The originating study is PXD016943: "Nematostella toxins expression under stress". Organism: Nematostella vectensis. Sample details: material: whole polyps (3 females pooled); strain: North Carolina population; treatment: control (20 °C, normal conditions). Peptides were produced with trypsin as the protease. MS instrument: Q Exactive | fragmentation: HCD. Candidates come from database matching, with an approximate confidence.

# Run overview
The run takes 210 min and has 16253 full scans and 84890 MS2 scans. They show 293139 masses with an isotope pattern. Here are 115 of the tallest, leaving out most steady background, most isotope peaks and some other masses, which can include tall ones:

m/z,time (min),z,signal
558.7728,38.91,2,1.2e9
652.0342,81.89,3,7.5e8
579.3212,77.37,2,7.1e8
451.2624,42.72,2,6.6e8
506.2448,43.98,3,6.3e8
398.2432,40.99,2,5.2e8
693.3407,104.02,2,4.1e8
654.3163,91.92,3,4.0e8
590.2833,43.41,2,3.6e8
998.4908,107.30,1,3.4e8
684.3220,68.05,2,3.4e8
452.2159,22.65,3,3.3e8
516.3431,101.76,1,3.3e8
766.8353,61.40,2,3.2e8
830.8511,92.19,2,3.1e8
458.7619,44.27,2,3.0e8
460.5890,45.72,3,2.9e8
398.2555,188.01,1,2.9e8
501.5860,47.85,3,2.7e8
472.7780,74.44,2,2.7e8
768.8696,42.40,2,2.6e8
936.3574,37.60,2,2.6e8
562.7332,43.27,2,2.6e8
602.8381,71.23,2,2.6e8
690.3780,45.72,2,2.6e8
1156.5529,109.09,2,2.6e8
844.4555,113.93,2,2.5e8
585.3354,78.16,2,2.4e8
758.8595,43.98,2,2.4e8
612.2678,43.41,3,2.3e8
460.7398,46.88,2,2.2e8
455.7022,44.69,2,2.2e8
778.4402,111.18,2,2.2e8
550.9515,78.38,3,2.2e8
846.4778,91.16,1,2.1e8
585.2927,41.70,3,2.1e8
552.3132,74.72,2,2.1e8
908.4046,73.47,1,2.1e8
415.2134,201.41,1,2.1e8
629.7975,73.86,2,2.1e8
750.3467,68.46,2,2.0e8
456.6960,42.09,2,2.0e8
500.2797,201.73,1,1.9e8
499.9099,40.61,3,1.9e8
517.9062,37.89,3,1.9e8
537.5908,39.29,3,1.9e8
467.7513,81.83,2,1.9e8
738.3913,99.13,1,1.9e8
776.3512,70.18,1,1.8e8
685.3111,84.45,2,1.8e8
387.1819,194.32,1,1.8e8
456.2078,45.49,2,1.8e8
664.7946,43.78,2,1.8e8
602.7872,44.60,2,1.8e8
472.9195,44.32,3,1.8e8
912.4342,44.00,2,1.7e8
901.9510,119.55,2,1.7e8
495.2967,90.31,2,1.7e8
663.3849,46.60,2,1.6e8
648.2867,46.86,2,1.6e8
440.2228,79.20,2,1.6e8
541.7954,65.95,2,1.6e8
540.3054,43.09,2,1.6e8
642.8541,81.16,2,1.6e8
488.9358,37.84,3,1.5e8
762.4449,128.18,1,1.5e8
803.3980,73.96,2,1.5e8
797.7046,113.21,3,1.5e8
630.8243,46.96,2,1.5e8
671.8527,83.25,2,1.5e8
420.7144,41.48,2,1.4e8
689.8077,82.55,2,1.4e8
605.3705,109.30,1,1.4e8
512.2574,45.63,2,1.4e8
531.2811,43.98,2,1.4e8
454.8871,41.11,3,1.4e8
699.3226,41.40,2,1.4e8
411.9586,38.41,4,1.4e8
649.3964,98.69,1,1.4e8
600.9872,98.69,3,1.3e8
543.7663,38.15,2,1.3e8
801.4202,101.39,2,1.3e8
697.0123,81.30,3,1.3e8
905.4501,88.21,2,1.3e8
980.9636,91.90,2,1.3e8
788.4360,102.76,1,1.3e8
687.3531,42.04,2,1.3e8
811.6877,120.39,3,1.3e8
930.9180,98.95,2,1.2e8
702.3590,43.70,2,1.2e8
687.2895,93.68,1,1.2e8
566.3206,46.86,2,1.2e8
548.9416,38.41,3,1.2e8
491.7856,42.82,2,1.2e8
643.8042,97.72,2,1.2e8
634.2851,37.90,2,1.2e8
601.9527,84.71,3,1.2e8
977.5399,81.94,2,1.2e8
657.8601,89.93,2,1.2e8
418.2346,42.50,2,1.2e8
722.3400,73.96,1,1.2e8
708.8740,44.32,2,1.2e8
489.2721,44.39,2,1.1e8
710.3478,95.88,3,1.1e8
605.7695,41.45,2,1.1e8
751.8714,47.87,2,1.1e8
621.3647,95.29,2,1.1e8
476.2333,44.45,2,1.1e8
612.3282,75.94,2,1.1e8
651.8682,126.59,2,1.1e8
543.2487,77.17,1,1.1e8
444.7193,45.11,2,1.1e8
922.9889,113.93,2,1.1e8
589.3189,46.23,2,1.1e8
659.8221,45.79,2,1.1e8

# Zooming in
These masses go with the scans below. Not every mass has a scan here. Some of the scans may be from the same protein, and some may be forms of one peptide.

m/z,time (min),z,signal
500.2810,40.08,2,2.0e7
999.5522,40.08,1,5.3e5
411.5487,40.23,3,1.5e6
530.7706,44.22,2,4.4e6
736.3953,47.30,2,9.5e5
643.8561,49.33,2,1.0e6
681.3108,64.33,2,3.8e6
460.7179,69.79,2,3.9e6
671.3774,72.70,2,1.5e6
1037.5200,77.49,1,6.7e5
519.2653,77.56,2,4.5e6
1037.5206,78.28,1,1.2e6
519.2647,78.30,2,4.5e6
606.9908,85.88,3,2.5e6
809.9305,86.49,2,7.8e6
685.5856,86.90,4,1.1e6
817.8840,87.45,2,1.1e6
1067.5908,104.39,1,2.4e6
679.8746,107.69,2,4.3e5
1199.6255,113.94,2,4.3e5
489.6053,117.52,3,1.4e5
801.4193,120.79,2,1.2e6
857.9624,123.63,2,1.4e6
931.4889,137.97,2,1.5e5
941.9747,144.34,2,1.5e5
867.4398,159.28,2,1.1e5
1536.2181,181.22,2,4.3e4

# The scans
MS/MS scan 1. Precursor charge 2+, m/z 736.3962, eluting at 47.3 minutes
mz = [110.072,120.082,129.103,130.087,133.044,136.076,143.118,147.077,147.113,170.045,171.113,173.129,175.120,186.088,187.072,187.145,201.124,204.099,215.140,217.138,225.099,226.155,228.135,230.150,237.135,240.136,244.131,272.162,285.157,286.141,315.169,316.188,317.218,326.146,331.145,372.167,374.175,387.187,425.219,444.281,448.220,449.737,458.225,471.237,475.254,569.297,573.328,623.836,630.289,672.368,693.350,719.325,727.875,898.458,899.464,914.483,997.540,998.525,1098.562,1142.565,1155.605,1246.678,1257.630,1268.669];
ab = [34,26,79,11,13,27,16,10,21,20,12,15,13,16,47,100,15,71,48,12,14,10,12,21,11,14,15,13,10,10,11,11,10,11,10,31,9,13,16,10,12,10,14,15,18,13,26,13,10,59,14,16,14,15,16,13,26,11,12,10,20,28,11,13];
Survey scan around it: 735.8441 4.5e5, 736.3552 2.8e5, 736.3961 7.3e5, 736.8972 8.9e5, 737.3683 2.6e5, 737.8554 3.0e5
Leading candidate: TLTKEPNNVTGLNA (near certain)
Source protein: Large ribosomal subunit protein eL28 (NEMVEDRAFT_v1g236761, A7RYT2)
Peaks accounted for:
186.09  y2-H2O+
187.07  y2-NH3+
187.15  a2+
204.10  y2+
215.14  b2+
272.16  int(TGL)
285.16  int(GLN)
315.17  int(NVT)
316.19  b3+
326.15  int(PNN)
425.22  int(PNNV)
444.28  b4+
449.74  b8++
458.23  y5-NH3+
475.25  y5+
569.30  b11-H2O++
573.33  b5+
727.88  parent-NH3++
898.46  b8+
899.46  y9+
997.54  b9+
1155.61  b11+
1257.63  y12+
1268.67  b12+

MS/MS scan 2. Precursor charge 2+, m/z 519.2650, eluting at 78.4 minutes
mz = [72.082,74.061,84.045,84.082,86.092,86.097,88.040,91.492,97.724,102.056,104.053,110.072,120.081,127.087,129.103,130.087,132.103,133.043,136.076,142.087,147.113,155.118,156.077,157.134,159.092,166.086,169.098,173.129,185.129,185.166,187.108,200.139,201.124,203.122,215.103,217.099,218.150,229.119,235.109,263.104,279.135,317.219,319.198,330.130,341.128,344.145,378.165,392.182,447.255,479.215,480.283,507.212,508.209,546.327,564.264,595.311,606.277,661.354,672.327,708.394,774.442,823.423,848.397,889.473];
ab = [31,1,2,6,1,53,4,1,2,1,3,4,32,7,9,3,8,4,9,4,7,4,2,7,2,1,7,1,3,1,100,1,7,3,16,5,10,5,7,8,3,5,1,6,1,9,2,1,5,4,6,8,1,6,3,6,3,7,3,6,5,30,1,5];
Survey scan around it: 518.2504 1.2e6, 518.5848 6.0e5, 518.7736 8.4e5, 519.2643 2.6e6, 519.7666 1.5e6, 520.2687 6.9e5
Leading candidate: DVDLDYVAK (near certain)
Source protein: vesicle-fusing ATPase (NEMVEDRAFT_v1g190325, A7SJ61)
Peaks accounted for:
72.08  imm(V)
84.08  imm(K-NH3)
86.10  imm(L/I)
88.04  a1+
129.10  y1-H2O+
130.09  y1-NH3+
136.08  imm(Y)
147.11  y1+
187.11  a2+
200.14  y2-H2O+
201.12  y2-NH3+
215.10  b2+
218.15  y2+
229.12  int(DL)
317.22  y3+
330.13  b3+
344.15  int(DLD)
378.17  int(DYV)
392.18  int(LDY)
480.28  y4+
507.21  int(DLDY)
595.31  y5+
708.39  y6+
823.42  y7+

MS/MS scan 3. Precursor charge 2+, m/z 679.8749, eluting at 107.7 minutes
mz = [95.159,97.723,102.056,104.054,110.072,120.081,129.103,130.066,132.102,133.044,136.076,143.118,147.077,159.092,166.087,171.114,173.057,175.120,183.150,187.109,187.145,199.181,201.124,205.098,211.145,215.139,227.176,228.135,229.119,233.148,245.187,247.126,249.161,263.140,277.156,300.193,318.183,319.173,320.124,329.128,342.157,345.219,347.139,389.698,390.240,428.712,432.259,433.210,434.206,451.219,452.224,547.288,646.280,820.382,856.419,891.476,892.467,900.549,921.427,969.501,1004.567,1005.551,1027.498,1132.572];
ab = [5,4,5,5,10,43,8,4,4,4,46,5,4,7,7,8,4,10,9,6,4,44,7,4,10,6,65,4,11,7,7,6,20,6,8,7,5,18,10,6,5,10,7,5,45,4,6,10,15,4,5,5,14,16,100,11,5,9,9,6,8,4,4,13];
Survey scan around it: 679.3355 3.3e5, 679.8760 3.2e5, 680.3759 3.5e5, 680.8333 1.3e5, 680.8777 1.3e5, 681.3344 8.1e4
Leading candidate: LIYIPLPDDGSR (near certain)
Source protein: vesicle-fusing ATPase (NEMVEDRAFT_v1g190325, A7SJ61)
Peaks accounted for:
136.08  imm(Y)
173.06  int(DG)
175.12  y1+
183.15  int(IP-CO)
199.18  a2+
211.15  int(IP)
227.18  b2+
249.16  int(IY-CO)
277.16  int(IY)
319.17  y3+
390.24  b3+
428.71  y8++
646.28  y6+
856.42  y8+
969.50  y9+
1132.57  y10+

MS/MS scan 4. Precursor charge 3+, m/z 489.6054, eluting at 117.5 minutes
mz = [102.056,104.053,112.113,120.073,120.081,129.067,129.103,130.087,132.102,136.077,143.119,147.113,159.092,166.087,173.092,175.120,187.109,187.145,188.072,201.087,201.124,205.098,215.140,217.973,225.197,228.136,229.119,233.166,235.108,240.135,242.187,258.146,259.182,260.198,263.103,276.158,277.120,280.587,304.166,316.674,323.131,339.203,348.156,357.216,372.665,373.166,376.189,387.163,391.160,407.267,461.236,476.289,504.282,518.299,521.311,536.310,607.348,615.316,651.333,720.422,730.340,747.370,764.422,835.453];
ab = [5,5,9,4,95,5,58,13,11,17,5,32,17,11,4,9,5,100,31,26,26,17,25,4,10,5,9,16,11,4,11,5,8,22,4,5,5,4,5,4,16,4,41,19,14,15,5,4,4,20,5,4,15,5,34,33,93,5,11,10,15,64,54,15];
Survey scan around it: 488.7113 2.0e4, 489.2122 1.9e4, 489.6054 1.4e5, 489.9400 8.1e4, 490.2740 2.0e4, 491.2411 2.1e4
Leading candidate: KLDFQDIAEFIK (near certain)
Source protein: Agmatine deiminase (NEMVEDRAFT_v1g201408, A7RSD4)
Peaks accounted for:
102.06  imm(E)
120.08  imm(F)
129.10  y1-H2O+
130.09  y1-NH3+
147.11  y1+
173.09  int(AE-CO)
201.09  int(AE)
201.12  int(LD-CO)
229.12  int(LD)
235.11  int(DF-CO)
242.19  b2+
260.20  y2+
263.10  int(DF)
277.12  int(EF)
316.67  b5++
339.20  b3-H2O+
348.16  int(AEF)
357.22  b3+
376.19  int(LDF)
391.16  int(DFQ)
407.27  y3+
476.29  a4+
504.28  b4+
518.30  y4-H2O+
536.31  y4+
607.35  y5+
615.32  b5-NH3+
730.34  b6-NH3+
747.37  b6+
835.45  y7+

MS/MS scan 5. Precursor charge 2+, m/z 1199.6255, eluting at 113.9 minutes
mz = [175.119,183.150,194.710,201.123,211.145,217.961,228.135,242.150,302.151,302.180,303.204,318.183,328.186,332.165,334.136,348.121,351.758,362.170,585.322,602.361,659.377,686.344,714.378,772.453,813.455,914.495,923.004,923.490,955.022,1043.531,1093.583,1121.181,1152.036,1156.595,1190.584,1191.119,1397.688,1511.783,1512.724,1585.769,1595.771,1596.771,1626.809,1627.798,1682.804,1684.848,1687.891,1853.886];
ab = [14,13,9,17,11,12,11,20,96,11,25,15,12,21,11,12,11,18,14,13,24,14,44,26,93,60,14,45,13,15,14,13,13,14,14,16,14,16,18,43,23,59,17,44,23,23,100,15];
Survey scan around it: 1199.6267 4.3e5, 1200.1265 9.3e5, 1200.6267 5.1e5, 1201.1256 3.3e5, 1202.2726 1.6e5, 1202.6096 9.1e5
Leading candidate: RETVVEVPNVSWDDIGGLEGVK (very likely)
Source protein: vesicle-fusing ATPase (NEMVEDRAFT_v1g190325, A7SJ61)
Peaks accounted for:
228.14  int(IGG)
303.20  y3+
328.19  int(VVE)
585.32  y6-NH3+
602.36  y6+
659.38  y7+
714.38  b6+
772.45  y8+
813.46  b7+
1191.12  parent-NH3++
1585.77  y15+
1684.85  y16+
1853.89  b17+

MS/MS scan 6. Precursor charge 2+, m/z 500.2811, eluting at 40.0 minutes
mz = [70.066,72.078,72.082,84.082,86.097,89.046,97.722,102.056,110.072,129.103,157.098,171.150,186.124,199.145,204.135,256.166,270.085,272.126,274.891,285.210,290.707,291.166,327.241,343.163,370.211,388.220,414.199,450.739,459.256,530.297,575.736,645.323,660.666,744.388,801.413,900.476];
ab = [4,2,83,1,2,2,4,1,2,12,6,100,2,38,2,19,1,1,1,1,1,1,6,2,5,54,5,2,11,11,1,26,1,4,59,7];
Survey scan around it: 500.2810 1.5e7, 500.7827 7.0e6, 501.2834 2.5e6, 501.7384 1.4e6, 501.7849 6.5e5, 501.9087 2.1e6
Leading candidate: VVGVDAAPSGK (near certain)
Source protein: Large ribosomal subunit protein eL28 (NEMVEDRAFT_v1g236761, A7RYT2)
Peaks accounted for:
70.07  imm(P)
72.08  imm(V)
84.08  imm(K-NH3)
129.10  y1-H2O+
157.10  int(VG)
171.15  a2+
186.12  y2-H2O+
199.15  b2+
204.14  y2+
256.17  b3+
272.13  int(GVD)
291.17  y3+
343.16  int(GVDA)
370.21  y4-H2O+
388.22  y4+
450.74  y10++
459.26  y5+
530.30  y6+
645.32  y7+
744.39  y8+
801.41  y9+
900.48  y10+

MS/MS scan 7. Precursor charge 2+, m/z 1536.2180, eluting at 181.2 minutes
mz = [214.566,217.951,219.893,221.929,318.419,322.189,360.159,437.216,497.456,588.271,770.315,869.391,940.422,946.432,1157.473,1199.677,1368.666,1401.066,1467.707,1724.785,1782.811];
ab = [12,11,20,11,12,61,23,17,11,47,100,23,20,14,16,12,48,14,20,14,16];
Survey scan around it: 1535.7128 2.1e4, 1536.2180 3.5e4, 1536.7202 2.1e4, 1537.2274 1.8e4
Leading candidate: MDLIDLEDETIDAEVLDSLAVSMDDFR via the M+1 peak (very likely)
Source protein: vesicle-fusing ATPase (NEMVEDRAFT_v1g190325, A7SJ61)
Peaks accounted for:
322.19  y2+
360.16  b3+
437.22  y3+
588.27  b5+
770.32  y6+
869.39  y7+
940.42  y8+
1368.67  y12+
1467.71  y13+
1782.81  y16+

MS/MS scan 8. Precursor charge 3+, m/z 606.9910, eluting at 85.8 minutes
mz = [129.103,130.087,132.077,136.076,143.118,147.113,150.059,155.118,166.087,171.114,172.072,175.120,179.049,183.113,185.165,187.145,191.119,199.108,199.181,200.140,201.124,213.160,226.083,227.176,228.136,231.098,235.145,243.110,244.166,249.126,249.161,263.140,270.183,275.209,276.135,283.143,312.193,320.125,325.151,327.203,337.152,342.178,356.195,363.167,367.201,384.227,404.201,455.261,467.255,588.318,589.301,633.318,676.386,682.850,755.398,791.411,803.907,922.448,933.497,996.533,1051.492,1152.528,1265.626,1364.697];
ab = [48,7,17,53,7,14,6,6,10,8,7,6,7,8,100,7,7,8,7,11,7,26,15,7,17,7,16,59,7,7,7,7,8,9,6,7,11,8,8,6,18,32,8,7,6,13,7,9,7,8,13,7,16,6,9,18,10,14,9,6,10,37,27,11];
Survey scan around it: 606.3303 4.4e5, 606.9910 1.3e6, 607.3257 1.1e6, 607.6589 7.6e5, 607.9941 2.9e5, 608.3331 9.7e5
Leading candidate: VINQVLTEMDGMNVKK (near certain)
Source protein: vesicle-fusing ATPase (NEMVEDRAFT_v1g190325, A7SJ61)
Peaks accounted for:
129.10  y1-H2O+
130.09  y1-NH3+
147.11  y1+
185.17  a2+
213.16  b2+
275.21  y2+
327.20  b3+
342.18  int(NQV)
356.20  int(INQ)
455.26  b4+
633.32  y11++
676.39  y6+
682.85  y12++
791.41  y7+
803.91  y14++
922.45  y8+
1051.49  y9+
1265.63  y11+
1364.70  y12+

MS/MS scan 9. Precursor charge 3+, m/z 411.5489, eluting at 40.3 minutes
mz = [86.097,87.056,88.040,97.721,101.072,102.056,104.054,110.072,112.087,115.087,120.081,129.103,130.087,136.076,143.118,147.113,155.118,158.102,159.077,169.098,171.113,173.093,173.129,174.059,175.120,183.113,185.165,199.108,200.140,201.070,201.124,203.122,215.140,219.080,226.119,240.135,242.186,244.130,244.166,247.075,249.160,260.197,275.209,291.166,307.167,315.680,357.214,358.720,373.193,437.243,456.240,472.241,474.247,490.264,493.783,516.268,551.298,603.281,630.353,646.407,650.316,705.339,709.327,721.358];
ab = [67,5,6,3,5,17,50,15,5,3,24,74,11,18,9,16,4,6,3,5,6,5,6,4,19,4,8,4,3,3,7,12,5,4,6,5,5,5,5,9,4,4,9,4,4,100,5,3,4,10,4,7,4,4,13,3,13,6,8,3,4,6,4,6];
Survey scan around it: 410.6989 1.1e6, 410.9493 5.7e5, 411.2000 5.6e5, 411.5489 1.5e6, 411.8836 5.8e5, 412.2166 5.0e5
Leading candidate: MDLKDPAMRR (near certain)
Source protein: Large ribosomal subunit protein eL28 (NEMVEDRAFT_v1g236761, A7RYT2)
Peaks accounted for:
86.10  imm(L/I)
88.04  imm(D)
104.05  imm(M)
112.09  imm(R-NH3)
169.10  int(PA)
175.12  y1+
219.08  a2+
242.19  int(LK)
244.13  int(KD)
247.08  b2+
307.17  y5-NH3++
315.68  y5++
357.21  int(DLK)
373.19  y6++
437.24  y7++
456.24  int(PAMR)
472.24  int(DLKD)
493.78  y8++
516.27  y4-NH3+
551.30  y9++
603.28  b5+
630.35  y5+

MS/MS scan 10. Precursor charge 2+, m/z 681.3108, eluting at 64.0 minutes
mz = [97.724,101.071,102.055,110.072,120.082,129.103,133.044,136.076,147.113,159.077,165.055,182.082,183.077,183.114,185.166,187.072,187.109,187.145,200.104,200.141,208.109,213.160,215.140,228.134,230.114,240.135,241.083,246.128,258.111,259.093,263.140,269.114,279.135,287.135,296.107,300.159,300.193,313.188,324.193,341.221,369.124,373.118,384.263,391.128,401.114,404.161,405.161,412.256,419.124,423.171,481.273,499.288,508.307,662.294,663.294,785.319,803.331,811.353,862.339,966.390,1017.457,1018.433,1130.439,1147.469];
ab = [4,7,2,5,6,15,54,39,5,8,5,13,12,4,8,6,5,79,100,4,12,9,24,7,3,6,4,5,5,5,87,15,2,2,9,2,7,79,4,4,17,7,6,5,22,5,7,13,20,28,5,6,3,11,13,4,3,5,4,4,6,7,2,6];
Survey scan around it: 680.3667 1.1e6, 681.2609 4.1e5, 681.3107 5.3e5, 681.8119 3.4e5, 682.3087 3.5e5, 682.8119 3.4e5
Leading candidate: TIEGVC(+57.02)DKNYY (likely)
Source protein: Large ribosomal subunit protein eL28 (NEMVEDRAFT_v1g236761, A7RYT2), if the peptide is right
Peaks accounted for:
102.06  imm(E)
133.04  imm(C(cam))
136.08  imm(Y)
182.08  y1+
187.15  a2+
215.14  b2+
404.16  int(C(+57.02)DK)
862.34  y6+
1017.46  b9+
1018.43  y8+
1130.44  y9-NH3+
1147.47  y9+

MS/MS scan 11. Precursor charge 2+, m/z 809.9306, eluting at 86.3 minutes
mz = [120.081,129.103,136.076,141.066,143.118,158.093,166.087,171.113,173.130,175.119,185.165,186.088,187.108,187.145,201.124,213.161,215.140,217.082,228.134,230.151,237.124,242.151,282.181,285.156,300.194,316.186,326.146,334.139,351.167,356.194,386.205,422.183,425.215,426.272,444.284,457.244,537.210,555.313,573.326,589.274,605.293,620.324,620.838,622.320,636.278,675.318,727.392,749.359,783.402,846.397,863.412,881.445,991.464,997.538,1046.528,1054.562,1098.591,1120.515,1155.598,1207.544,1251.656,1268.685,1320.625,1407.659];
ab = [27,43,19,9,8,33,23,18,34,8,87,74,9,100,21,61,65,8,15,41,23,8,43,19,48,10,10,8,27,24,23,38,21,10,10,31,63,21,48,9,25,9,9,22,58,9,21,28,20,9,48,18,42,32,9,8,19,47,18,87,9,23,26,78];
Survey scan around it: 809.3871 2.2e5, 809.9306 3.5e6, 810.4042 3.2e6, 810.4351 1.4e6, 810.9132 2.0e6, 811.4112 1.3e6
Compared with scan 1, the neutral mass is about 147.07 Da heavier. Recurring here: scan 1's b2+, b3+, b4+, b5+, b9+, b11+ and b12+. Shifted by that mass: that scan's y2+ to 351.17 (y3+ here), y5+ to 622.32 (y6+ here), y9+ to 1046.53 (y10+ here).
Leading candidate: TLTKEPNNVTGLNAF (near certain)
Source protein: Large ribosomal subunit protein eL28 (NEMVEDRAFT_v1g236761, A7RYT2)
Peaks accounted for:
120.08  imm(F)
166.09  y1+
187.15  a2+
215.14  b2+
237.12  y2+
285.16  int(GLN)
316.19  b3+
326.15  int(PNN)
334.14  y3-NH3+
351.17  y3+
356.19  int(GLNA)
386.21  int(TGLN)
425.22  int(PNNV)
426.27  b4-H2O+
444.28  b4+
555.31  b5-H2O+
573.33  b5+
605.29  y6-NH3+
622.32  y6+
727.39  b14++
881.45  b8-NH3+
997.54  b9+
1046.53  y10+
1098.59  b10+
1155.60  b11+
1251.66  b12-NH3+
1268.69  b12+

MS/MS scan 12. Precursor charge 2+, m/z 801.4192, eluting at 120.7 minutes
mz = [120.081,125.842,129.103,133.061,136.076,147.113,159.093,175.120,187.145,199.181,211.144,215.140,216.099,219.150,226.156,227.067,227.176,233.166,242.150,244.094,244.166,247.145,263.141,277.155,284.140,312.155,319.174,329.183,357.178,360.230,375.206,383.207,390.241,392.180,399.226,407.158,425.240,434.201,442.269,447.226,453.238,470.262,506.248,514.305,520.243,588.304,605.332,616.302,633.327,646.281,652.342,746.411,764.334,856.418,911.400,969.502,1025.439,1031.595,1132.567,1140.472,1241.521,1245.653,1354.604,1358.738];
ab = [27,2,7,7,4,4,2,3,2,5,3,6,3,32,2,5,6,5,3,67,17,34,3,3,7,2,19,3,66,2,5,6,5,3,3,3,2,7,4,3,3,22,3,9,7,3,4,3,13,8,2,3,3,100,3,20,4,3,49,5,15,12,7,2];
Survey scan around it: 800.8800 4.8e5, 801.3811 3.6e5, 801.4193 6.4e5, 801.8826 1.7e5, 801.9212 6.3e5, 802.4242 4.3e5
Compared with scan 3, the neutral mass is about 243.09 Da heavier. Recurring here: scan 3's y1+, y3+, y6+, y8+, y9+ and y10+. Shifted by that mass: that scan's b2+ to 470.26 (b4+ here), b3+ to 633.33 (b5+ here).
Leading candidate: DQLIYIPLPDDGSR (near certain)
Source protein: vesicle-fusing ATPase (NEMVEDRAFT_v1g190325, A7SJ61)
Peaks accounted for:
136.08  imm(Y)
175.12  y1+
199.18  int(LI-CO)
211.14  int(IP)
216.10  a2+
227.07  b2-NH3+
227.18  int(LI)
242.15  int(QL)
244.09  b2+
277.16  int(IY)
319.17  y3+
329.18  a3+
357.18  b3+
390.24  int(LIY)
434.20  y4+
442.27  a4+
453.24  b4-NH3+
470.26  b4+
605.33  a5+
616.30  b5-NH3+
633.33  b5+
646.28  y6+
746.41  b6+
856.42  y8+
969.50  y9+
1132.57  y10+
1245.65  y11+
1358.74  y12+

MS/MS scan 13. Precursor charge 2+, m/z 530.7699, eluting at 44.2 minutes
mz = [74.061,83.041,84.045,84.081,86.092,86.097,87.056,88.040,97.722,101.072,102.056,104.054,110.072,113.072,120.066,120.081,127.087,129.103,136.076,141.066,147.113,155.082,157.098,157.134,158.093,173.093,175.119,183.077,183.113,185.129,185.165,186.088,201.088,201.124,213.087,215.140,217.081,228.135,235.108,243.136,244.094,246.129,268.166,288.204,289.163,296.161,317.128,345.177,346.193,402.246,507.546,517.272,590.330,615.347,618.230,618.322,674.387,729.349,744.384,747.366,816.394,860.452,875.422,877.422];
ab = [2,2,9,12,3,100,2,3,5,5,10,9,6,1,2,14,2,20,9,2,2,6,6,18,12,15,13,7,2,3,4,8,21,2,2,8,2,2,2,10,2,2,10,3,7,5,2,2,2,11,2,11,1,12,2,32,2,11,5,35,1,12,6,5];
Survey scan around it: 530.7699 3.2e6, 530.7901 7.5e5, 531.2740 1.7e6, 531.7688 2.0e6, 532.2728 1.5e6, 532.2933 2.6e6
Leading candidate: EAIETDINR (near certain)
Source protein: vesicle-fusing ATPase (NEMVEDRAFT_v1g190325, A7SJ61)
Peaks accounted for:
74.06  imm(T)
84.05  imm(E-H2O)
86.10  imm(L/I)
87.06  imm(N)
88.04  imm(D)
102.06  a1+
157.13  int(AI-CO)
158.09  y1-NH3+
173.09  a2+
175.12  y1+
183.08  b2-H2O+
185.13  int(AI)
201.09  b2+
215.14  int(IE-CO)
217.08  int(TD)
228.14  int(IN)
243.14  int(IE)
289.16  y2+
296.16  b3-H2O+
402.25  y3+
517.27  y4+
618.32  y5+
729.35  y6-H2O+
747.37  y6+
860.45  y7+

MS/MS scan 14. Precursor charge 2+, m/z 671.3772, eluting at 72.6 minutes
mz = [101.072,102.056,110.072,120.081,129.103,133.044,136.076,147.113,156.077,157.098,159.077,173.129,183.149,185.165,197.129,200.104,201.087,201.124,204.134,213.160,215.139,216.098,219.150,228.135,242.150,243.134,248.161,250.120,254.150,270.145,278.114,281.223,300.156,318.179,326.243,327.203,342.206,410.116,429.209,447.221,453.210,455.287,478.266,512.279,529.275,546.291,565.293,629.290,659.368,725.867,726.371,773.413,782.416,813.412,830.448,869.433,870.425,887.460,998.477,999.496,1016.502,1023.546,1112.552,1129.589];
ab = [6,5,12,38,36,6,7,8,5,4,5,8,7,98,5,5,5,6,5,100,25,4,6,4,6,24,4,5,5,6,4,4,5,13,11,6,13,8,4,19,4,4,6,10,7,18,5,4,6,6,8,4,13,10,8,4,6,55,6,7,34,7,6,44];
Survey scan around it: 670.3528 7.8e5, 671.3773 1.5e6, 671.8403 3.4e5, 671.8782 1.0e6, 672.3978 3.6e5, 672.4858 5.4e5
Leading candidate: IVIEGGNIVENGK (very likely); else IVLEGGNIVENGK (long shot)
Source protein: Agmatine deiminase (NEMVEDRAFT_v1g201408, A7RSD4)
Fragments explained for the leading candidate:
102.06  imm(E)
129.10  y1-H2O+
147.11  y1+
185.17  a2+
204.13  y2+
213.16  b2+
215.14  int(IE-CO)
228.14  int(NI)
243.13  int(IE)
300.16  int(IEG)
318.18  y3+
326.24  b3+
327.20  int(NIV)
429.21  y4-H2O+
447.22  y4+
455.29  b4+
546.29  y5+
565.29  y11++
659.37  y6+
773.41  y7+
813.41  y8-NH3+
830.45  y8+
869.43  y9-H2O+
870.43  y9-NH3+
887.46  y9+
998.48  y10-H2O+
1016.50  y10+
1112.55  y11-NH3+
1129.59  y11+

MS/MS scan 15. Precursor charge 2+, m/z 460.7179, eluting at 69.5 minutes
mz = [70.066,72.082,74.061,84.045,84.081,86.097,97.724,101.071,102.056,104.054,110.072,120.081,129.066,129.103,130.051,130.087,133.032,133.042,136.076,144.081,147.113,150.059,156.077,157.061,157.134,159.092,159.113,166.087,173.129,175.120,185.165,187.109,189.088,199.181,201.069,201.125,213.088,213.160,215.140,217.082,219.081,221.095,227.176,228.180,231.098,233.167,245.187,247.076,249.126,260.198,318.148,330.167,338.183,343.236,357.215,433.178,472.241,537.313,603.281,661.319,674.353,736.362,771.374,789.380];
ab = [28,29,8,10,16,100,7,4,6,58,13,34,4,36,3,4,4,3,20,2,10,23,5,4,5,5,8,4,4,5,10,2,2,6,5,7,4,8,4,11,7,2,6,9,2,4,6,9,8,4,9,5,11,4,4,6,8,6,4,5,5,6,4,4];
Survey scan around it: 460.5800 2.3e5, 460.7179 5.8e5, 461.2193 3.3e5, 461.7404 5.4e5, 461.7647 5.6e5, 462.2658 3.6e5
Compared with scan 9, this peptide measures about 312.20 Da lighter. The peaks in common include that scan's b2+ and b5+. Moved by the same mass: that scan's y5+ to 318.15 (y3+ here).
Leading candidate: MDLKDPAM (likely)
Source protein: Large ribosomal subunit protein eL28 (NEMVEDRAFT_v1g236761, A7RYT2), if the peptide is right
Peaks accounted for:
70.07  imm(P)
84.08  imm(K-NH3)
86.10  imm(L/I)
104.05  imm(M)
150.06  y1+
219.08  a2+
221.10  y2+
247.08  b2+
318.15  y3+
357.22  int(DLK)
433.18  y4+
472.24  int(DLKD)
603.28  b5+
674.35  y6+
771.37  b7+
789.38  y7+

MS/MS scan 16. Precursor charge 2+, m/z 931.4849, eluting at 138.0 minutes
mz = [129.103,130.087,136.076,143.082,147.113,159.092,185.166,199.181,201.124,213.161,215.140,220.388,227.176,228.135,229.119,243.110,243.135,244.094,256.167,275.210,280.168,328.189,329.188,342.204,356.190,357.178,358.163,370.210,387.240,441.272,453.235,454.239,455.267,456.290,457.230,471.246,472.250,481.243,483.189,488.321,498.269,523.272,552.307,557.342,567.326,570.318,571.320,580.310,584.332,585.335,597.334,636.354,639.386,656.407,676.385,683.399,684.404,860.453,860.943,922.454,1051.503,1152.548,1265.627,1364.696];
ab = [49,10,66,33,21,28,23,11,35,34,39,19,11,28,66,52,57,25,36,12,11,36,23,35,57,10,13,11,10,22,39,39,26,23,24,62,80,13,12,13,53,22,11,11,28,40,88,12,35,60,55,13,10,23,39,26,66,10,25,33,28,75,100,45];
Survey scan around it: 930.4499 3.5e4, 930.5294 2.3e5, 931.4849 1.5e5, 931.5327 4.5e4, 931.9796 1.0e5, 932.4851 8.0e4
Compared with scan 8, the neutral mass is about 43.00 Da heavier. Recurring here: scan 8's y1+, y2+, y6+, y8+, y9+, y11+ and y12+. Shifted by that mass: that scan's b2+ to 256.17, b3+ to 370.21, b4+ to 498.27.
Leading candidate: (+43.01)-VINQVLTEMDGMNVKK (very likely)
Source protein: vesicle-fusing ATPase (NEMVEDRAFT_v1g190325, A7SJ61)
Peaks accounted for:
129.10  y1-H2O+
130.09  y1-NH3+
143.08  b1+
147.11  y1+
256.17  b2+
275.21  y2+
370.21  b3+
481.24  b4-NH3+
488.32  y4+
498.27  b4+
580.31  b5-NH3+
597.33  b5+
676.39  y6+
860.45  y15++
922.45  y8+
1051.50  y9+
1152.55  y10+
1265.63  y11+
1364.70  y12+

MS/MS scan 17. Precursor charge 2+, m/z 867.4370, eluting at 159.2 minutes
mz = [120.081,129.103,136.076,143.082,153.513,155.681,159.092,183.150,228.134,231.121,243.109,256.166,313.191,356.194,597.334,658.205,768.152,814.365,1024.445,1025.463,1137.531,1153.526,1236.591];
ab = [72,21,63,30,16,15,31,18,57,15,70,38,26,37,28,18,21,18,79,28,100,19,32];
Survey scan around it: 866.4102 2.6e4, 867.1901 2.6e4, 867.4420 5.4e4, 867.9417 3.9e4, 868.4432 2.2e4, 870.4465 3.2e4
Leading candidate: (+43.01)-VINQVLTEMDGMNVK (long shot)
Source protein: vesicle-fusing ATPase (NEMVEDRAFT_v1g190325, A7SJ61), if the peptide is right
Peaks accounted for:
129.10  y1-H2O+
143.08  b1+
256.17  b2+
356.19  int(INQ)
597.33  b5+
1024.45  y9+
1137.53  y10+
1236.59  y11+

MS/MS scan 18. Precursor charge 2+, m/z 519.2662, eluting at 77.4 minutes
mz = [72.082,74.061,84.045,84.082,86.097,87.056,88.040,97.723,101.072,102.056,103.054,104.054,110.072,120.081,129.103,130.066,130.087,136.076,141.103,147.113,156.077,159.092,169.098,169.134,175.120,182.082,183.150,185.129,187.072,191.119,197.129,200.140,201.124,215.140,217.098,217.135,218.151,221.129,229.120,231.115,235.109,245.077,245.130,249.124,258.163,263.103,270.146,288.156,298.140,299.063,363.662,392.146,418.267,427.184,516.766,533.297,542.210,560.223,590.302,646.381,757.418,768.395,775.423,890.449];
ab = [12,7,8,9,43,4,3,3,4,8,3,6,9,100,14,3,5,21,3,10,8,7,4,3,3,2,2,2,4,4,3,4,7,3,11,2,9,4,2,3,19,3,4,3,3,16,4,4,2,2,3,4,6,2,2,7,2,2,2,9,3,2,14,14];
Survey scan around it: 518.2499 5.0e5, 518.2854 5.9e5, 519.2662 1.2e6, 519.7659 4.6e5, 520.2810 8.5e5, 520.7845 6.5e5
Leading candidate: FDELDSIAK (near certain)
Source protein: vesicle-fusing ATPase (NEMVEDRAFT_v1g190325, A7SJ61)
Peaks accounted for:
84.05  imm(E-H2O)
84.08  imm(K-NH3)
86.10  imm(L/I)
88.04  imm(D)
102.06  imm(E)
120.08  imm(F)
129.10  y1-H2O+
130.09  y1-NH3+
147.11  y1+
185.13  int(IA)
200.14  y2-H2O+
201.12  y2-NH3+
218.15  y2+
229.12  int(LD)
235.11  a2+
245.08  int(DE)
263.10  b2+
392.15  b3+
418.27  y4+
533.30  y5+
646.38  y6+
757.42  y7-H2O+
775.42  y7+
890.45  y8+

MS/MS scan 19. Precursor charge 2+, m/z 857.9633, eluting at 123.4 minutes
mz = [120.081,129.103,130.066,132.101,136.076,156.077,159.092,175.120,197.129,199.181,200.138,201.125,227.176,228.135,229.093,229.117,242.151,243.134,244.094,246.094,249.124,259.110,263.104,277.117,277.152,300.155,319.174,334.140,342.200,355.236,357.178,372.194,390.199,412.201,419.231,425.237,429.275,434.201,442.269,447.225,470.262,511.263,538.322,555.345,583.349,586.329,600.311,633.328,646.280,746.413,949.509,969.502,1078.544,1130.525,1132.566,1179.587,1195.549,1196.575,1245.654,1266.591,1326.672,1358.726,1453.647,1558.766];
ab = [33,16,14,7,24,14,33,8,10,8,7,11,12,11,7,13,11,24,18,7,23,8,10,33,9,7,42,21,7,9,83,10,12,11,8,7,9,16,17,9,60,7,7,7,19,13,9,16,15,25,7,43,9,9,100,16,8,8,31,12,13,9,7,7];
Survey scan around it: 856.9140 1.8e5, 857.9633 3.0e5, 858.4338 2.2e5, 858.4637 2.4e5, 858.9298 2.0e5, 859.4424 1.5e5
Compared with scan 12, this peptide measures about 113.09 Da heavier. The peaks in common include that scan's y1+, y3+, y4+, y6+, y9+, y10+, y11+ and y12+. Moved by the same mass: that scan's b2+ to 357.18 (b3+ here), b3+ to 470.26 (b4+ here), b4+ to 583.35 (b5+ here), b5+ to 746.41 (b6+ here).
Leading candidate: LDQLIYIPLPDDGSR (near certain)
Source protein: vesicle-fusing ATPase (NEMVEDRAFT_v1g190325, A7SJ61)
Peaks accounted for:
136.08  imm(Y)
175.12  y1+
199.18  int(LI-CO)
201.13  a2+
227.18  int(LI)
229.12  b2+
242.15  int(QL)
244.09  int(DQ)
319.17  y3+
355.24  int(QLI)
357.18  b3+
434.20  y4+
442.27  a4+
470.26  b4+
583.35  b5+
646.28  y6+
746.41  b6+
969.50  y9+
1132.57  y10+
1245.65  y11+
1358.73  y12+

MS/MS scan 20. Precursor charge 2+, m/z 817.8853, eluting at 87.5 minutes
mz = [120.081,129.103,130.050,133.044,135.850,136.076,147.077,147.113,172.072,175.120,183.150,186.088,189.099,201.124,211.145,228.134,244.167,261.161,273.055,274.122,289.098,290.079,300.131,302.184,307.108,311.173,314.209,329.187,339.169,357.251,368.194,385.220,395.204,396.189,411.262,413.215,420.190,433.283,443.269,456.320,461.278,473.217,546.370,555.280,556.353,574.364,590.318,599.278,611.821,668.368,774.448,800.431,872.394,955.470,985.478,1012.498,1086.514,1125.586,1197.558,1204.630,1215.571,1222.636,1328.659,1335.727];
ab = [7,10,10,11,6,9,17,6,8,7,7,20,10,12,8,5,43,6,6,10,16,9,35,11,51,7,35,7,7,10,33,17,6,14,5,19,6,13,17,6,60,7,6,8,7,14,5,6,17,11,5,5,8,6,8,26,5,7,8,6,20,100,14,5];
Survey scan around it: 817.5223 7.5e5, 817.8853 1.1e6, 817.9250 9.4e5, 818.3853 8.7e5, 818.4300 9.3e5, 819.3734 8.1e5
Leading candidate: VTHGFSGADLTEIC(+57.02)Q (near certain)
Source protein: vesicle-fusing ATPase (NEMVEDRAFT_v1g190325, A7SJ61)
Peaks accounted for:
120.08  imm(F)
130.05  y1-NH3+
133.04  imm(C(cam))
147.08  y1+
201.12  b2+
289.10  y2-H2O+
290.08  y2-NH3+
307.11  y2+
395.20  b4+
420.19  y3+
599.28  b12-H2O++
872.39  b9+
985.48  b10+
1086.51  b11+
1197.56  b12-H2O+
1215.57  b12+
1328.66  b13+

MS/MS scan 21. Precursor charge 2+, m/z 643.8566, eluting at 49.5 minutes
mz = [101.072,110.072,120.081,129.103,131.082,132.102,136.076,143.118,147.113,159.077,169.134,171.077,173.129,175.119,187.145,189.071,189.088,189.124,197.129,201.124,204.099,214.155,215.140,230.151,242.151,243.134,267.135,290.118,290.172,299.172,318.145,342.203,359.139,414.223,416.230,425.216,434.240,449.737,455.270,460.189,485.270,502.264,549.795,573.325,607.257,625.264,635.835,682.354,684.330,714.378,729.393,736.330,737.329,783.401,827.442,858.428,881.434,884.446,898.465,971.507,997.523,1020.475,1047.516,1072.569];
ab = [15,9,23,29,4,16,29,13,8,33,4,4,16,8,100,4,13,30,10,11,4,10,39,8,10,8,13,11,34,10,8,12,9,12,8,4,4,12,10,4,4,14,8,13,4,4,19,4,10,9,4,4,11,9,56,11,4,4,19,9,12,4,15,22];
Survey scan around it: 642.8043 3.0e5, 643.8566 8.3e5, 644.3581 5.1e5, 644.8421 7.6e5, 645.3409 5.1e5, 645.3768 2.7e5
Compared with scan 1, this peptide measures about 185.08 Da lighter. Shared peaks include that scan's b2+, b5+, b8+ and b8++. Moved by the same mass: scan 1's y5+ to 290.17 (y3+ here), y9+ to 714.38 (y7+ here), y12+ to 1072.57 (y10+ here).
Leading candidate: TLTKEPNNVTGL (near certain)
Source protein: Large ribosomal subunit protein eL28 (NEMVEDRAFT_v1g236761, A7RYT2)
Peaks accounted for:
132.10  y1+
187.15  a2+
189.12  y2+
197.13  b2-H2O+
215.14  b2+
290.17  y3+
425.22  int(PNNV)
449.74  b8++
485.27  y5-H2O+
549.80  b10++
573.33  b5+
714.38  y7+
881.43  b8-NH3+
898.47  b8+
1072.57  y10+

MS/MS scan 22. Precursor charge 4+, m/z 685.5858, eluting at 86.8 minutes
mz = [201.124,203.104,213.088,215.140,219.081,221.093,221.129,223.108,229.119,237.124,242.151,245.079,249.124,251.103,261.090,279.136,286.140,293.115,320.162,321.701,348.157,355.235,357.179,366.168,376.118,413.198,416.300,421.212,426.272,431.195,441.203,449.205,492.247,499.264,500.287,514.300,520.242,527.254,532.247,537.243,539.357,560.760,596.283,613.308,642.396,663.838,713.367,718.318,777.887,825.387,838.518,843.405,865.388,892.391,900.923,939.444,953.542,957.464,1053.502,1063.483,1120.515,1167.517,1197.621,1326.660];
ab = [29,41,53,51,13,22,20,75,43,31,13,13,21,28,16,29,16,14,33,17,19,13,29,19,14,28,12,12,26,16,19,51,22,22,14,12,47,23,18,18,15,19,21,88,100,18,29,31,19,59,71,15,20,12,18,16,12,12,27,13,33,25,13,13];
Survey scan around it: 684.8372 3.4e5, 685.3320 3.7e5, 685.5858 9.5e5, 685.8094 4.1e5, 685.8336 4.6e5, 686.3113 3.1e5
Leading candidate: QRVDNPDLDMEVEDEDPVPEIRK via the M+1 peak (near certain)
Source protein: vesicle-fusing ATPase (NEMVEDRAFT_v1g190325, A7SJ61)
Peaks accounted for:
201.12  int(DL-CO)
213.09  int(PD)
229.12  int(DL)
245.08  int(ED)
261.09  int(ME)
321.70  y5++
376.12  int(DME)
413.20  b7++
416.30  y3+
441.20  int(PDLD)
499.26  b4+
527.25  b9++
596.28  b5-NH3+
613.31  b5+
642.40  y5+
663.84  y11++
713.37  y12++
777.89  y13++
825.39  b7+
838.52  y7+
843.41  y14++
900.92  y15++
953.54  y8+
957.46  y16++
1053.50  b9+
1167.52  b10-NH3+
1197.62  y10+
1326.66  y11+

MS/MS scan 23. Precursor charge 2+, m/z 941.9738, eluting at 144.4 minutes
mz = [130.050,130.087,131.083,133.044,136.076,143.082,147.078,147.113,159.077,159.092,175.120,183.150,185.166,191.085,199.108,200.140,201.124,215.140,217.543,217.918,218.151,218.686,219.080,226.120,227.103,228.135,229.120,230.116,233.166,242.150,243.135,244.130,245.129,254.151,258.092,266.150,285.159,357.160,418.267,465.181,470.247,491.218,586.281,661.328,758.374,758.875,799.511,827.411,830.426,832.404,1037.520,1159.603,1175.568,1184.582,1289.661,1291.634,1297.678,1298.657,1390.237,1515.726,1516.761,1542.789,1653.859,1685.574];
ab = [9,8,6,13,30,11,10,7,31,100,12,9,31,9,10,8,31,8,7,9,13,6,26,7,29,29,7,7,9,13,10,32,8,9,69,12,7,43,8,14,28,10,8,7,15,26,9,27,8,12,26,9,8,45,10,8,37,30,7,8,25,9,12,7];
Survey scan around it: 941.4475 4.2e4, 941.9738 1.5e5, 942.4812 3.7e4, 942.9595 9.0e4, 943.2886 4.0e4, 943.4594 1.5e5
Relative to scan 18, the neutral mass is about 845.42 Da heavier. Shared peaks include scan 18's y1+, y2+ and y4+.
Leading candidate: SAAPC(+57.02)VLFFDELDSIAK (near certain)
Source protein: vesicle-fusing ATPase (NEMVEDRAFT_v1g190325, A7SJ61)
Peaks accounted for:
130.09  y1-NH3+
131.08  a2+
133.04  imm(C(cam))
147.11  y1+
159.08  b2+
200.14  y2-H2O+
201.12  y2-NH3+
218.15  y2+
230.12  b3+
357.16  int(PC(+57.02)V)
418.27  y4+
470.25  int(PC(+57.02)VL)
827.41  y14++
1037.52  y9+
1184.58  y10+
1297.68  y11+

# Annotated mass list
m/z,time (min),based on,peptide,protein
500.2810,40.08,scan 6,VVGVDAAPSGK,Large ribosomal subunit protein eL28 (A7RYT2)
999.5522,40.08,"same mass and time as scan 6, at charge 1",VVGVDAAPSGK,Large ribosomal subunit protein eL28 (A7RYT2)
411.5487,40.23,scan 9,MDLKDPAMRR,Large ribosomal subunit protein eL28 (A7RYT2)
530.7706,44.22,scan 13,EAIETDINR,vesicle-fusing ATPase (A7SJ61)
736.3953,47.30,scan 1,TLTKEPNNVTGLNA,Large ribosomal subunit protein eL28 (A7RYT2)
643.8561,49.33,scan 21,TLTKEPNNVTGL,Large ribosomal subunit protein eL28 (A7RYT2)
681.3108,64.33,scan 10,TIEGVC(+57.02)DKNYY (uncertain),"Large ribosomal subunit protein eL28 (A7RYT2), if the peptide is right"
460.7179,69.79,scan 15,MDLKDPAM (uncertain),"Large ribosomal subunit protein eL28 (A7RYT2), if the peptide is right"
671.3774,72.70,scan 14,IVIEGGNIVENGK,Agmatine deiminase (A7RSD4)
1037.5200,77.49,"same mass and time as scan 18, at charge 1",FDELDSIAK,vesicle-fusing ATPase (A7SJ61)
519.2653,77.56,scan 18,FDELDSIAK,vesicle-fusing ATPase (A7SJ61)
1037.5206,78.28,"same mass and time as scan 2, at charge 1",DVDLDYVAK,vesicle-fusing ATPase (A7SJ61)
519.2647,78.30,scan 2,DVDLDYVAK,vesicle-fusing ATPase (A7SJ61)
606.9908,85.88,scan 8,VINQVLTEMDGMNVKK,vesicle-fusing ATPase (A7SJ61)
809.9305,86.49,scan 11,TLTKEPNNVTGLNAF,Large ribosomal subunit protein eL28 (A7RYT2)
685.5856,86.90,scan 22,QRVDNPDLDMEVEDEDPVPEIRK via the M+1 peak,vesicle-fusing ATPase (A7SJ61)
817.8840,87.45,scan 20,VTHGFSGADLTEIC(+57.02)Q,vesicle-fusing ATPase (A7SJ61)
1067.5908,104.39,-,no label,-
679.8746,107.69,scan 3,LIYIPLPDDGSR,vesicle-fusing ATPase (A7SJ61)
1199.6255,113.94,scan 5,RETVVEVPNVSWDDIGGLEGVK,vesicle-fusing ATPase (A7SJ61)
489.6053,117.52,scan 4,KLDFQDIAEFIK,Agmatine deiminase (A7RSD4)
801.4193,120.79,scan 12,DQLIYIPLPDDGSR,vesicle-fusing ATPase (A7SJ61)
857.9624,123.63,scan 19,LDQLIYIPLPDDGSR,vesicle-fusing ATPase (A7SJ61)
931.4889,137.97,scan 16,(+43.01)-VINQVLTEMDGMNVKK,vesicle-fusing ATPase (A7SJ61)
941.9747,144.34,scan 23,SAAPC(+57.02)VLFFDELDSIAK,vesicle-fusing ATPase (A7SJ61)
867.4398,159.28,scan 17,(+43.01)-VINQVLTEMDGMNVK (only a guess),"vesicle-fusing ATPase (A7SJ61), if the peptide is right"
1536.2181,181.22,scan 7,MDLIDLEDETIDAEVLDSLAVSMDDFR via the M+1 peak,vesicle-fusing ATPase (A7SJ61)

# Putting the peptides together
- Scans 1, 6, 9, 11 and 21: 5 peptides of Large ribosomal subunit protein eL28 (NEMVEDRAFT_v1g236761, A7RYT2). These scans cover residues 24-38, 48-58 and 104-113 of its 137 residues. Scans 10 and 15 may belong here too.
- Scans 2, 3, 5, 7, 8, 12, 13, 16, 18, 19, 20, 22 and 23: 12 peptides of vesicle-fusing ATPase (NEMVEDRAFT_v1g190325, A7SJ61). These scans cover residues 422-448, 460-481, 563-579, 595-610, 634-648, 664-687, 696-704 and 707-729 of its 807 residues. Scan 17 may belong here too.
- Scans 4 and 14: 2 peptides of Agmatine deiminase (NEMVEDRAFT_v1g201408, A7RSD4). These scans cover residues 29-40 and 136-148 of its 363 residues.